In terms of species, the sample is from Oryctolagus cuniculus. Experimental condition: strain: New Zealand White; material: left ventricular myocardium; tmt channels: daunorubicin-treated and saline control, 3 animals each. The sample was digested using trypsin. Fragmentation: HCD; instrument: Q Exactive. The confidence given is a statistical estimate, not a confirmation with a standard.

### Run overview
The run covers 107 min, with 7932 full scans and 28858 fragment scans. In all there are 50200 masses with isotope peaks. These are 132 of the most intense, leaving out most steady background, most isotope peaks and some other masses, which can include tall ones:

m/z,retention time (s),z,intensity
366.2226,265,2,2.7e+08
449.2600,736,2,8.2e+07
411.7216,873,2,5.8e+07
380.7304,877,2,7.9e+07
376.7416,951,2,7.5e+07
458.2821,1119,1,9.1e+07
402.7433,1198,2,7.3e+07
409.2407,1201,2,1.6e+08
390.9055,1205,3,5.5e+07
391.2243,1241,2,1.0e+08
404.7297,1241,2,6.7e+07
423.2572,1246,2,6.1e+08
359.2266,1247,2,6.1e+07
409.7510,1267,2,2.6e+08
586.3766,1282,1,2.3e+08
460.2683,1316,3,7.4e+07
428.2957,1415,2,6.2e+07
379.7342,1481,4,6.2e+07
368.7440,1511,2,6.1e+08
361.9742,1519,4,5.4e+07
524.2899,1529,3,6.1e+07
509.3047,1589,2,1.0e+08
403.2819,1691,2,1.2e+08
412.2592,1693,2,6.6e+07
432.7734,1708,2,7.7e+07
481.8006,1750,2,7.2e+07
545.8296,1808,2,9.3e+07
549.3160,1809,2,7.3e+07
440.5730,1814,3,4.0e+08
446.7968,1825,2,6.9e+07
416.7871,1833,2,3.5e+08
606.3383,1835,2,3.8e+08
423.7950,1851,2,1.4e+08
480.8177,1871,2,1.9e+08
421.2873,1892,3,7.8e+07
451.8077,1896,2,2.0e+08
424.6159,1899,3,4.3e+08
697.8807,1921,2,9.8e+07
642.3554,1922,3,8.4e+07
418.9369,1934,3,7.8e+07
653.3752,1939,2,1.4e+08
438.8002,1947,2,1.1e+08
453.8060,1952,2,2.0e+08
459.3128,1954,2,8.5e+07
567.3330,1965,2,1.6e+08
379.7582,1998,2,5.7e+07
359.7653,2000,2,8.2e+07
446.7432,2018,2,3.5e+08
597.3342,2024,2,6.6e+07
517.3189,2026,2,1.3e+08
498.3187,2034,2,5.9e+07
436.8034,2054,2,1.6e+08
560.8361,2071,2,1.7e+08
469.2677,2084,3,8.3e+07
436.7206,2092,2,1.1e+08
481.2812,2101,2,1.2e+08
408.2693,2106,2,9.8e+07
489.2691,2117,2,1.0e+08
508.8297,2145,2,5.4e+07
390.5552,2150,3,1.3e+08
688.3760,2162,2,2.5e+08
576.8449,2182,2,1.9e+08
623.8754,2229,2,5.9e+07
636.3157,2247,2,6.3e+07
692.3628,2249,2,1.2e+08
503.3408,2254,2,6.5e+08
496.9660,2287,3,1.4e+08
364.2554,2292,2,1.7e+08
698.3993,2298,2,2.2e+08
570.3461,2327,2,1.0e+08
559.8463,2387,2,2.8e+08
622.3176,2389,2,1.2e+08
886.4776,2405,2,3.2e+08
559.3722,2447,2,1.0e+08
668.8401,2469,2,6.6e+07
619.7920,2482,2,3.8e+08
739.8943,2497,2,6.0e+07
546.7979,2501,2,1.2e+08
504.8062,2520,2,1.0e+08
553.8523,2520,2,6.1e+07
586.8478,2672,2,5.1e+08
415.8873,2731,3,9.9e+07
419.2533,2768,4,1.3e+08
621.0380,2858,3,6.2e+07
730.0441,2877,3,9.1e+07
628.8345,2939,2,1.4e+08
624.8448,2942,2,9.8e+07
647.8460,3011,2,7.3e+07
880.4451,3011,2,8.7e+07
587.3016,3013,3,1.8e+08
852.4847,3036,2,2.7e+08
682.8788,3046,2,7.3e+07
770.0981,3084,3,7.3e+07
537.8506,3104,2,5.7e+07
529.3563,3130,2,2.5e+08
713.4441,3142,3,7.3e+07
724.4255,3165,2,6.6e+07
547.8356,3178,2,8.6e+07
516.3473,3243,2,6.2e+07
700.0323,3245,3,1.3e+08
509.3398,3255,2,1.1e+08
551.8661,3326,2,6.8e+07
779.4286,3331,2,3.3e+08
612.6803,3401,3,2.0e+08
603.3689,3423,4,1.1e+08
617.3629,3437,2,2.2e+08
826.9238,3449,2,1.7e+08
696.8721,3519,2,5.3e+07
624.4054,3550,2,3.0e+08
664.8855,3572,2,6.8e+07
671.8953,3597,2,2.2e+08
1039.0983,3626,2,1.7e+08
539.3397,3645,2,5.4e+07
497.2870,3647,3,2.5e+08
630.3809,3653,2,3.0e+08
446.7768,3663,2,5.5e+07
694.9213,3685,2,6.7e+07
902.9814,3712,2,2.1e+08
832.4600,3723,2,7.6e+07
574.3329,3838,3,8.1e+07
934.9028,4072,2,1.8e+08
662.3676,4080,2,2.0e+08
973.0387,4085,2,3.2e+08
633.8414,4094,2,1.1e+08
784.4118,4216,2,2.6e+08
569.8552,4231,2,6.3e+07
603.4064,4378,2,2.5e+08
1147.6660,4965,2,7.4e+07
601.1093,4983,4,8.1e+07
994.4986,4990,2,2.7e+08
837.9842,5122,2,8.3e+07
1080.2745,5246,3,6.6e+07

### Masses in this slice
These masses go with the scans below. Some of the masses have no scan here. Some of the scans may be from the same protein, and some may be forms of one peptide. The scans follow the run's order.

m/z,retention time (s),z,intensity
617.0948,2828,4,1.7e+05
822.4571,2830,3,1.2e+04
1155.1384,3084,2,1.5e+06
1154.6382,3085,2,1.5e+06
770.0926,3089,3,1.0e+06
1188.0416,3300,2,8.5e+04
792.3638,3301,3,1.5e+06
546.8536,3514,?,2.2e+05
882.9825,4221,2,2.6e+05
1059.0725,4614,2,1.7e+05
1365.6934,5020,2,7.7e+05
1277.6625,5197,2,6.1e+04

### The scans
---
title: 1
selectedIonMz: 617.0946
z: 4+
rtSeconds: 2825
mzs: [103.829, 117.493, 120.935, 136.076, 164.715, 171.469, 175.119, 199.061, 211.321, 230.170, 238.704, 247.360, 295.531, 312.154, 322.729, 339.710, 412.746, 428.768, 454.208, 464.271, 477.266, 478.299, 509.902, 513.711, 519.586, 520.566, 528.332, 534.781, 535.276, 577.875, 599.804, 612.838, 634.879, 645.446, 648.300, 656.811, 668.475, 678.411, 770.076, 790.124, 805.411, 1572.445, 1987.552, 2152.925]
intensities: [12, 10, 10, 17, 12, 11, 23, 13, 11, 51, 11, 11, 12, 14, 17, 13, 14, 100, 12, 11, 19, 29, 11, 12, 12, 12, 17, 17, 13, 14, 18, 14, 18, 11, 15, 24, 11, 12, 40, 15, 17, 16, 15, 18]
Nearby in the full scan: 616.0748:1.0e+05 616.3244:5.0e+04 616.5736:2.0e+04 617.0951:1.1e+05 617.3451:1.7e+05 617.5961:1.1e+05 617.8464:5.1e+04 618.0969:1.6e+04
Assignment: [TMT6plex]-GK[TMT6plex]PDVVVN[Deamidated]EDEEYK[TMT6plex]R, highly likely, 95%
From: Acetyl-CoA acetyltransferase, mitochondrial (ACAT1, G1SIJ2)
Labelled peaks: {"136.076": "imm(Y)", "175.119": "y1+", "230.170": "tag ion", "312.154": "internal-PDV", "322.729": "b2++", "339.710": "y3-NH3++", "412.746": "y4++", "428.768": "b4++", "477.266": "y5++", "478.299": "b5++", "534.781": "y6++", "612.838": "prec-NH3++++", "634.879": "b8++", "648.300": "y8-NH3++", "656.811": "y8++", "678.411": "y3-NH3+", "805.411": "y11++"}

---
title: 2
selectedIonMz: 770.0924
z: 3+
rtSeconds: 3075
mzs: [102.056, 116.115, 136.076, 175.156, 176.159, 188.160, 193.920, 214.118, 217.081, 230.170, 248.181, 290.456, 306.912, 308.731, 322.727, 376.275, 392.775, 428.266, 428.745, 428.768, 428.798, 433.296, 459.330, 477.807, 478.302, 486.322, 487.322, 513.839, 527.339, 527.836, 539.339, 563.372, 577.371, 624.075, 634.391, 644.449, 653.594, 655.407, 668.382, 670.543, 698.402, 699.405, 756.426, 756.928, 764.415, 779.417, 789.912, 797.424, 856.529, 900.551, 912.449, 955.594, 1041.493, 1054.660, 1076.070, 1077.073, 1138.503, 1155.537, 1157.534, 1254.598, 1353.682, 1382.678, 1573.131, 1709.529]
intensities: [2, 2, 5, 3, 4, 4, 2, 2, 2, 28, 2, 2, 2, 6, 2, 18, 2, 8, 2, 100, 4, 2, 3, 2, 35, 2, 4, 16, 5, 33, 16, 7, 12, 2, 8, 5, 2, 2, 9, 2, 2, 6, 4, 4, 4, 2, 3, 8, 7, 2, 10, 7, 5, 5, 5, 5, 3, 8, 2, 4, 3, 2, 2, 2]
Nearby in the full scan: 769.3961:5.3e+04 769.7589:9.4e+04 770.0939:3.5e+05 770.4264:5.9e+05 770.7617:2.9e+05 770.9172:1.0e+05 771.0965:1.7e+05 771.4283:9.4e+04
Compared with scan 1, this peptide measures about 157.09 Da lighter. Recurring here: scan 1's b2++, b4++ and b5++.
Assignment: [TMT6plex]-GK[TMT6plex]PDVVVNEDEEYK[TMT6plex], almost certain, 99%
From: Acetyl-CoA acetyltransferase, mitochondrial (ACAT1, G1SIJ2)
Labelled peaks: {"102.056": "imm(E)", "136.076": "imm(Y)", "214.118": "internal-VN", "230.170": "tag ion", "322.727": "b2++", "376.275": "y1+", "428.768": "b4++", "478.302": "b5++", "527.836": "b6++", "539.339": "y2+", "577.371": "b7++", "634.391": "b8++", "644.449": "b2+", "668.382": "y3+", "756.426": "b10++", "756.928": "b10++ M+1", "764.415": "prec-NH3+++", "779.417": "y4-H2O+", "797.424": "y4+", "856.529": "b4+", "912.449": "y5+", "955.594": "b5+", "1041.493": "y6+", "1054.660": "b6+", "1138.503": "y7-NH3+", "1155.537": "y7+", "1254.598": "y8+", "1353.682": "y9+"}

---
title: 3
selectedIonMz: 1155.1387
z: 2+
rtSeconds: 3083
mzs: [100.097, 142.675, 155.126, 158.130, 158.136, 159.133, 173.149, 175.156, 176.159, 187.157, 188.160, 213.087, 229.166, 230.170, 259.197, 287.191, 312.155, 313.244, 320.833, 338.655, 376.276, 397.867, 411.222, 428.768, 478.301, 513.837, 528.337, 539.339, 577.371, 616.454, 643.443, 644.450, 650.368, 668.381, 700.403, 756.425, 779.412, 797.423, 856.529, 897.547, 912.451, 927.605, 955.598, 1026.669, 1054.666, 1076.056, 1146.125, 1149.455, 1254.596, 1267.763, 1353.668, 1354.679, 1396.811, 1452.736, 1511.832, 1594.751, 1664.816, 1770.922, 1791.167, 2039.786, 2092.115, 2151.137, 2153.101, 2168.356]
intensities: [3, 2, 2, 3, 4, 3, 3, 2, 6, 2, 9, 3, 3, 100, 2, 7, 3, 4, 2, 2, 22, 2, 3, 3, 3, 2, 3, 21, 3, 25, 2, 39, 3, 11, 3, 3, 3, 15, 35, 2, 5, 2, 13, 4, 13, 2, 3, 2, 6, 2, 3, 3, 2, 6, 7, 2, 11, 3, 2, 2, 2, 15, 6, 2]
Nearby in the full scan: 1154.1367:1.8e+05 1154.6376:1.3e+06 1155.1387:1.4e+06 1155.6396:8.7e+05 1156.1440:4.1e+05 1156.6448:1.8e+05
Assignment: [TMT6plex]-GK[TMT6plex]PDVVVNEDEEYK[TMT6plex] as its M+1 isotope, almost certain, 99%
From: Acetyl-CoA acetyltransferase, mitochondrial (ACAT1, G1SIJ2)
Labelled peaks: {"213.087": "internal-PD", "230.170": "tag ion", "259.197": "a1+", "287.191": "b1+", "312.155": "internal-PDV", "376.276": "y1+", "411.222": "internal-PDVV", "539.339": "y2+", "577.371": "b7++", "616.454": "a2+", "644.450": "b2+", "650.368": "y3-H2O+", "668.381": "y3+", "756.425": "b10++", "779.412": "y4-H2O+", "797.423": "y4+", "856.529": "b4+", "912.451": "y5+", "927.605": "a5+", "955.598": "b5+", "1026.669": "a6+", "1054.666": "b6+", "1146.125": "prec-NH3++", "1254.596": "y8+", "1267.763": "b8+", "1353.668": "y9+", "1354.679": "y9+ M+1", "1396.811": "b9+", "1452.736": "y10+", "1511.832": "b10+", "1664.816": "y12+"}

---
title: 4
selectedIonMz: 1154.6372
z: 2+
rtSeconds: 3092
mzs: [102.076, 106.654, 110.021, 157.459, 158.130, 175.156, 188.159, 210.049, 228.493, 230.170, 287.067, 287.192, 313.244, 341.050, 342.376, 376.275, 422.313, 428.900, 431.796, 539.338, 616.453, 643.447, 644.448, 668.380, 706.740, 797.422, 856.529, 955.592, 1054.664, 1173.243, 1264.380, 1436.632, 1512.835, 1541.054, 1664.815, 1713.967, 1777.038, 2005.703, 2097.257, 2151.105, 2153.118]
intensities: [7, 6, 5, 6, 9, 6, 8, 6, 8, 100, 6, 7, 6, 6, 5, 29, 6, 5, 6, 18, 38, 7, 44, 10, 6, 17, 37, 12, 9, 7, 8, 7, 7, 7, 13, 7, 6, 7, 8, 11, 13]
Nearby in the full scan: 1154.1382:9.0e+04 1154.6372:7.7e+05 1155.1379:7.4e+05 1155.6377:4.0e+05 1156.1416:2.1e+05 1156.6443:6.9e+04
Same neutral mass as scan 2, at another charge and at about the same time. Shared peaks include that scan's b2+, b4+, b5+, b6+, y1+, y2+, y3+ and y4+.
Assignment: [TMT6plex]-GK[TMT6plex]PDVVVNEDEEYK[TMT6plex], almost certain, 99%
From: Acetyl-CoA acetyltransferase, mitochondrial (ACAT1, G1SIJ2)
Labelled peaks: {"230.170": "tag ion", "287.192": "b1+", "376.275": "y1+", "539.338": "y2+", "616.453": "a2+", "644.448": "b2+", "668.380": "y3+", "797.422": "y4+", "856.529": "b4+", "955.592": "b5+", "1054.664": "b6+", "1664.815": "y12+"}

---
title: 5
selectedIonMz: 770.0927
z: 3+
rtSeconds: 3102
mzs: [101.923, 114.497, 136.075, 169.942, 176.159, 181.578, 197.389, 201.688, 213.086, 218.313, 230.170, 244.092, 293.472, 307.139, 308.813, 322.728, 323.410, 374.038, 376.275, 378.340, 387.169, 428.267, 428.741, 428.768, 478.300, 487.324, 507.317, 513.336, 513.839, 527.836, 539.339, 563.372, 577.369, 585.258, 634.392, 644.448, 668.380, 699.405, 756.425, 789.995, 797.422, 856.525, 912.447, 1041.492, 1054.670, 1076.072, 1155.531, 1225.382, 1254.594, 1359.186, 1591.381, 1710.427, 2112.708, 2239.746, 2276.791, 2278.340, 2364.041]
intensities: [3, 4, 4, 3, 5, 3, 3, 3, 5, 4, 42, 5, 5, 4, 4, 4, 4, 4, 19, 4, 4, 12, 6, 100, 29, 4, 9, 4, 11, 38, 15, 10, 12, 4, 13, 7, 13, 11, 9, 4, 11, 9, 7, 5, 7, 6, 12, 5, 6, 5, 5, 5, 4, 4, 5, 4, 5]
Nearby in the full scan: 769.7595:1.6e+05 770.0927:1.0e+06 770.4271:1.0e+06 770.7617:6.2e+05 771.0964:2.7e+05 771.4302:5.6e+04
The same precursor as scan 2 and at about the same time. Recurring here: that scan's y1+, y2+, y3+, y4+, y5+, y6+, y7+ and y8+.
Assignment: [TMT6plex]-GK[TMT6plex]PDVVVNEDEEYK[TMT6plex], almost certain, 99%
From: Acetyl-CoA acetyltransferase, mitochondrial (ACAT1, G1SIJ2)
Labelled peaks: {"136.075": "imm(Y)", "213.086": "internal-PD", "230.170": "tag ion", "244.092": "internal-NE", "322.728": "b2++", "376.275": "y1+", "428.768": "b4++", "478.300": "b5++", "527.836": "b6++", "539.339": "y2+", "577.369": "b7++", "634.392": "b8++", "644.448": "b2+", "668.380": "y3+", "756.425": "b10++", "797.422": "y4+", "856.525": "b4+", "912.447": "y5+", "1041.492": "y6+", "1054.670": "b6+", "1155.531": "y7+", "1254.594": "y8+"}

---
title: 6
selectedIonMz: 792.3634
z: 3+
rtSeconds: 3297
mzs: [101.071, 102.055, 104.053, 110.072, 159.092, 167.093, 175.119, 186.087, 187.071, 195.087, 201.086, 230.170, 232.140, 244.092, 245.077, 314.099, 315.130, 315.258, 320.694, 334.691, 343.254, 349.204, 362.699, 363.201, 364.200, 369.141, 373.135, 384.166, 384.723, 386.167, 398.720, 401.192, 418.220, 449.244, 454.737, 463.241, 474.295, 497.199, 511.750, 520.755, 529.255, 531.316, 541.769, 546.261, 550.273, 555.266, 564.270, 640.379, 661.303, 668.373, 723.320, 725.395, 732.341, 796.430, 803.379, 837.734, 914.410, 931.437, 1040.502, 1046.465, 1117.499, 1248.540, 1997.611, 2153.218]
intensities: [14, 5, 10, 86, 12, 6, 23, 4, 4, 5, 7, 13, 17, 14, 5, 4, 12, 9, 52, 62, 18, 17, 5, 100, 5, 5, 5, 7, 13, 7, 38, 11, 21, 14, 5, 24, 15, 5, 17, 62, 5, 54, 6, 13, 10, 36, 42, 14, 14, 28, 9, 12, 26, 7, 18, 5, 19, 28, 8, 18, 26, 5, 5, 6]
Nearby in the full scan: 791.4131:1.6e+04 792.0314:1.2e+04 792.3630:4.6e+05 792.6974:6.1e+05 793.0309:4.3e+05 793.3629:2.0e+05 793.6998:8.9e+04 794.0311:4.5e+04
Assignment: [TMT6plex]-LMGHGAEDSMADQAANEWGR, almost certain, 99%
From: Serum amyloid A-2 protein (SAA2, P22000) (or a close relative)
Labelled peaks: {"101.071": "imm(Q)", "102.055": "imm(E)", "104.053": "imm(M)", "110.072": "imm(H)", "159.092": "imm(W)", "167.093": "internal-GH-CO", "175.119": "y1+", "186.087": "internal-AN", "187.071": "internal-AD", "195.087": "internal-GH", "201.086": "internal-AE", "230.170": "tag ion", "232.140": "y2+", "244.092": "internal-DQ", "245.077": "internal-ED", "315.130": "internal-ADQ", "315.258": "a1+", "334.691": "b4++", "343.254": "b1+", "363.201": "b5++", "373.135": "internal-GAED", "386.167": "internal-ADQA", "398.720": "b6++", "401.192": "y3-NH3+", "418.220": "y3+", "463.241": "b7++", "474.295": "b2+", "511.750": "b8-H2O++", "520.755": "b8++", "529.255": "y4-H2O+", "531.316": "b3+", "555.266": "b9-H2O++", "564.270": "b9++", "640.379": "a4+", "661.303": "y5+", "668.373": "b4+", "725.395": "b5+", "732.341": "y6+", "796.430": "b6+", "803.379": "y7+", "914.410": "y8-NH3+", "931.437": "y8+", "1040.502": "b8+", "1046.465": "y9+", "1117.499": "y10+", "1248.540": "y11+"}

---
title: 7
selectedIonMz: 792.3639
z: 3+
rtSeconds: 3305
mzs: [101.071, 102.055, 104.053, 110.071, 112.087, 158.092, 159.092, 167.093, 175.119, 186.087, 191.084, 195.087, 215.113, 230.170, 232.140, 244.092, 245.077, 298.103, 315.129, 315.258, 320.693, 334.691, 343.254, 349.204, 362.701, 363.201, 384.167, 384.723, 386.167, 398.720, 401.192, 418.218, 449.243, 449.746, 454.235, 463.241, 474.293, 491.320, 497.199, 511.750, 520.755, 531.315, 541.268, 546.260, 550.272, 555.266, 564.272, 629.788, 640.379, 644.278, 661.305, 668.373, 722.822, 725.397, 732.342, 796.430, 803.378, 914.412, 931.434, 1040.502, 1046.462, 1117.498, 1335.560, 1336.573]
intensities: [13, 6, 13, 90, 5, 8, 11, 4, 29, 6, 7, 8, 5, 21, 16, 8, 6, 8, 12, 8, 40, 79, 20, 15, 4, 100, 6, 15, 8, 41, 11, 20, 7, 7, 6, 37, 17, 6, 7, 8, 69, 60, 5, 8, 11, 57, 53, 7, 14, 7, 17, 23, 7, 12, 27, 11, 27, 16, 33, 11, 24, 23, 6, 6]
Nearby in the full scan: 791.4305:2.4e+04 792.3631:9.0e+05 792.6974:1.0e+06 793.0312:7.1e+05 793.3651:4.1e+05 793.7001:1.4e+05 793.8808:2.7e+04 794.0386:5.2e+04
The same precursor as scan 6 and at about the same time. Shared peaks include that scan's y2+, y3+, y5+, y6+, y7+, y8+, y9+ and y10+.
Assignment: [TMT6plex]-LMGHGAEDSMADQAANEWGR, almost certain, 99%
From: Serum amyloid A-2 protein (SAA2, P22000) (or a close relative)
Labelled peaks: {"101.071": "imm(Q)", "102.055": "imm(E)", "104.053": "imm(M)", "110.071": "imm(H)", "112.087": "imm(R-NH3)", "158.092": "y1-NH3+", "159.092": "imm(W)", "167.093": "internal-GH-CO", "175.119": "y1+", "186.087": "internal-AN", "195.087": "internal-GH", "215.113": "y2-NH3+", "230.170": "tag ion", "232.140": "y2+", "244.092": "internal-DQ", "245.077": "internal-ED", "315.129": "internal-ADQ", "315.258": "a1+", "334.691": "b4++", "343.254": "b1+", "363.201": "b5++", "386.167": "internal-ADQA", "398.720": "b6++", "401.192": "y3-NH3+", "418.218": "y3+", "454.235": "b7-H2O++", "463.241": "b7++", "474.293": "b2+", "511.750": "b8-H2O++", "520.755": "b8++", "531.315": "b3+", "555.266": "b9-H2O++", "564.272": "b9++", "629.788": "b10++", "640.379": "a4+", "644.278": "y5-NH3+", "661.305": "y5+", "668.373": "b4+", "722.822": "b12++", "725.397": "b5+", "732.342": "y6+", "796.430": "b6+", "803.378": "y7+", "914.412": "y8-NH3+", "931.434": "y8+", "1040.502": "b8+", "1046.462": "y9+", "1117.498": "y10+"}

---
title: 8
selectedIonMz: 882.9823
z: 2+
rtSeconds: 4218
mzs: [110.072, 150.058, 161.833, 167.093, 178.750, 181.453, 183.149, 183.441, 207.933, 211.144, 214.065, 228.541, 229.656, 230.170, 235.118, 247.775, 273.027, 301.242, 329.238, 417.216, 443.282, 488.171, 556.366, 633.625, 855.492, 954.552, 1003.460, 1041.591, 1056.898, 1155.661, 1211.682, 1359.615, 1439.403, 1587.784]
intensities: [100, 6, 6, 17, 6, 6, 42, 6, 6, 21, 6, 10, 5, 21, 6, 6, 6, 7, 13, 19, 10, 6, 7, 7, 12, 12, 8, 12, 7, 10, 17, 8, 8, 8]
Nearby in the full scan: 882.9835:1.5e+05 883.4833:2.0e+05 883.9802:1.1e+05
Assignment: [TMT6plex]-VNINGGAVSLGHPIGM, almost certain, 99%
From: Acetyl-CoA acetyltransferase, mitochondrial (ACAT1, G1SIJ2)
Labelled peaks: {"110.072": "imm(H)", "150.058": "y1+", "183.149": "internal-PI-CO", "211.144": "internal-PI", "230.170": "tag ion", "235.118": "internal-HP", "301.242": "a1+", "329.238": "b1+", "417.216": "y4+", "443.282": "b2+", "556.366": "b3+", "855.492": "b7+", "954.552": "b8+", "1041.591": "b9+", "1211.682": "b11+"}

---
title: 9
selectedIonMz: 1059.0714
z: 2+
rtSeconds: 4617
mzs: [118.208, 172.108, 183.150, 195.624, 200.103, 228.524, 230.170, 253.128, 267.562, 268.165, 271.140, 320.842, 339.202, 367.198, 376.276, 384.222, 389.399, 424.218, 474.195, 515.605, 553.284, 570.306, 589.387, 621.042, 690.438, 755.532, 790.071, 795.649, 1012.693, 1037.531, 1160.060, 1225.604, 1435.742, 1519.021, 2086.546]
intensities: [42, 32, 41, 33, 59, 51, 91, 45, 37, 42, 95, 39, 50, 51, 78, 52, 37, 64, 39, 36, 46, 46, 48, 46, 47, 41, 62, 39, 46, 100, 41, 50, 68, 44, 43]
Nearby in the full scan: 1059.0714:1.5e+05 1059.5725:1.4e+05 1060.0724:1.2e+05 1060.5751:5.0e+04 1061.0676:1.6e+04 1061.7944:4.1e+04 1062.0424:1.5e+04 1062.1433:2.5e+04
Assignment: QAALGAGLPISTPC[Methylthio]TTVNK[TMT6plex], almost certain, 99%
From: Acetyl-CoA acetyltransferase, mitochondrial (ACAT1, G1SIJ2)
Labelled peaks: {"172.108": "a2+", "200.103": "b2+", "230.170": "tag ion", "253.128": "b3-H2O+", "268.165": "internal-GLP", "271.140": "b3+", "339.202": "internal-AGLP", "367.198": "b4-NH3+", "376.276": "y1+", "384.222": "b4+", "424.218": "b5-NH3+", "589.387": "y3+", "690.438": "y4+", "1037.531": "y7+", "1225.604": "y9+", "1435.742": "y11+"}

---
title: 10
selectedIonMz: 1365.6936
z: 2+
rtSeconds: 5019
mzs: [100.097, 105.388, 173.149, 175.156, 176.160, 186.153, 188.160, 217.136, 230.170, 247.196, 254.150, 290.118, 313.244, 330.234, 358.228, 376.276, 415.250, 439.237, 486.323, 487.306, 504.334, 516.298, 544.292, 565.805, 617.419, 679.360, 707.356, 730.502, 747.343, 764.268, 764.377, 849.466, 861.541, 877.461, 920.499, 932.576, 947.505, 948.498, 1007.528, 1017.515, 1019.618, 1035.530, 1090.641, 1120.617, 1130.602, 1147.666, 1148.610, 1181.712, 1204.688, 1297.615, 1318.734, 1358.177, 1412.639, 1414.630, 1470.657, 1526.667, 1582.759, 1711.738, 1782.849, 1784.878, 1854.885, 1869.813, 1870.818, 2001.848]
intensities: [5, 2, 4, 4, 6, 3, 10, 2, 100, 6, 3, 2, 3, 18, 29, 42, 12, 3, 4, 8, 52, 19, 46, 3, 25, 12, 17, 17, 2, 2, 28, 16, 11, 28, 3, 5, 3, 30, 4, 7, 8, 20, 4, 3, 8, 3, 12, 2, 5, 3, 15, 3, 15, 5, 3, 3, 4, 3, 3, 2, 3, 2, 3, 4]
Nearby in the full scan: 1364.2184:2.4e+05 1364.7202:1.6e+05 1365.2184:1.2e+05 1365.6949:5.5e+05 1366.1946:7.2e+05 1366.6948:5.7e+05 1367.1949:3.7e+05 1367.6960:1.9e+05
Assignment: [TMT6plex]-QGEYGLASIC[Methylthio]N[Deamidated]GGGGASAMLIQK[TMT6plex], almost certain, 99%
From: Acetyl-CoA acetyltransferase, mitochondrial (ACAT1, G1SIJ2)
Labelled peaks: {"230.170": "tag ion", "290.118": "internal-SAM", "330.234": "a1+", "358.228": "b1+", "376.276": "y1+", "415.250": "b2+", "486.323": "y2-H2O+", "487.306": "y2-NH3+", "504.334": "y2+", "516.298": "a3+", "544.292": "b3+", "617.419": "y3+", "679.360": "a4+", "707.356": "b4+", "730.502": "y4+", "747.343": "b5-NH3+", "764.377": "b5+", "849.466": "a6+", "861.541": "y5+", "877.461": "b6+", "920.499": "a7+", "932.576": "y6+", "948.498": "b7+", "1007.528": "a8+", "1017.515": "b8-H2O+", "1019.618": "y7+", "1035.530": "b8+", "1090.641": "y8+", "1120.617": "a9+", "1130.602": "b9-H2O+", "1147.666": "y9+", "1148.610": "b9+", "1204.688": "y10+", "1297.615": "b10+", "1318.734": "y12+", "1412.639": "b11+", "1526.667": "b13+", "1582.759": "y14+", "1869.813": "b18+", "1870.818": "b18+ M+1"}

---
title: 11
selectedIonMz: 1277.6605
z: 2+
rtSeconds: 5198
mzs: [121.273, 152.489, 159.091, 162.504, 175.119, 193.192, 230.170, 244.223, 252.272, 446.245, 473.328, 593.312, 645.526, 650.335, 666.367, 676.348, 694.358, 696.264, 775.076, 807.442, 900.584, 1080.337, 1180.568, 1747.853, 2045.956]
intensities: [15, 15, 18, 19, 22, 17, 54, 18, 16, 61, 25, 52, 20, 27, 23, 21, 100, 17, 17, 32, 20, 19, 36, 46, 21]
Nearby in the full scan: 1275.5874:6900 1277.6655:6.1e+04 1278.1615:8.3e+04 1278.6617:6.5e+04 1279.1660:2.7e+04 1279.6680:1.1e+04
Assignment: [TMT6plex]-SEFTIPDLELPSWLSTGNYR, highly likely, 90%
From: MD-2-related lipid-recognition domain-containing protein (GM2A, G1TAB2)
Labelled peaks: {"159.091": "imm(W)", "175.119": "y1+", "230.170": "tag ion", "446.245": "b2+", "593.312": "b3+", "666.367": "a4+", "676.348": "b4-H2O+", "694.358": "b4+", "807.442": "b5+", "1180.568": "y10+", "1747.853": "y15+"}

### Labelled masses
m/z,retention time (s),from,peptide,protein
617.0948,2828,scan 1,[TMT6plex]-GK[TMT6plex]PDVVVN[Deamidated]EDEEYK[TMT6plex]R,ACAT1
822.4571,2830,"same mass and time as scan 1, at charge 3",[TMT6plex]-GK[TMT6plex]PDVVVN[Deamidated]EDEEYK[TMT6plex]R,ACAT1
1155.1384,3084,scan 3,[TMT6plex]-GK[TMT6plex]PDVVVNEDEEYK[TMT6plex] as its M+1 isotope,ACAT1
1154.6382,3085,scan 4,[TMT6plex]-GK[TMT6plex]PDVVVNEDEEYK[TMT6plex],ACAT1
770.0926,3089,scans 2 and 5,[TMT6plex]-GK[TMT6plex]PDVVVNEDEEYK[TMT6plex],ACAT1
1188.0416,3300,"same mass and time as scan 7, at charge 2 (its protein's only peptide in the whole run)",[TMT6plex]-LMGHGAEDSMADQAANEWGR,SAA2 (or a close relative) (rests on one peptide)
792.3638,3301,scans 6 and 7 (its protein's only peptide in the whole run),[TMT6plex]-LMGHGAEDSMADQAANEWGR,SAA2 (or a close relative) (rests on one peptide)
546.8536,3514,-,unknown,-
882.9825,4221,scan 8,[TMT6plex]-VNINGGAVSLGHPIGM,ACAT1
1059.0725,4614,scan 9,QAALGAGLPISTPC[Methylthio]TTVNK[TMT6plex],ACAT1
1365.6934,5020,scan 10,[TMT6plex]-QGEYGLASIC[Methylthio]N[Deamidated]GGGGASAMLIQK[TMT6plex],ACAT1
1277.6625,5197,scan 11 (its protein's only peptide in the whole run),[TMT6plex]-SEFTIPDLELPSWLSTGNYR,GM2A (rests on one peptide)

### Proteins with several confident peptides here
- Scans 1, 2, 3, 4, 5, 8, 9 and 10: 5 peptides of Acetyl-CoA acetyltransferase, mitochondrial (ACAT1, G1SIJ2). These scans cover residues 106-124, 244-258, 374-389 and 404-426 of its 427 residues.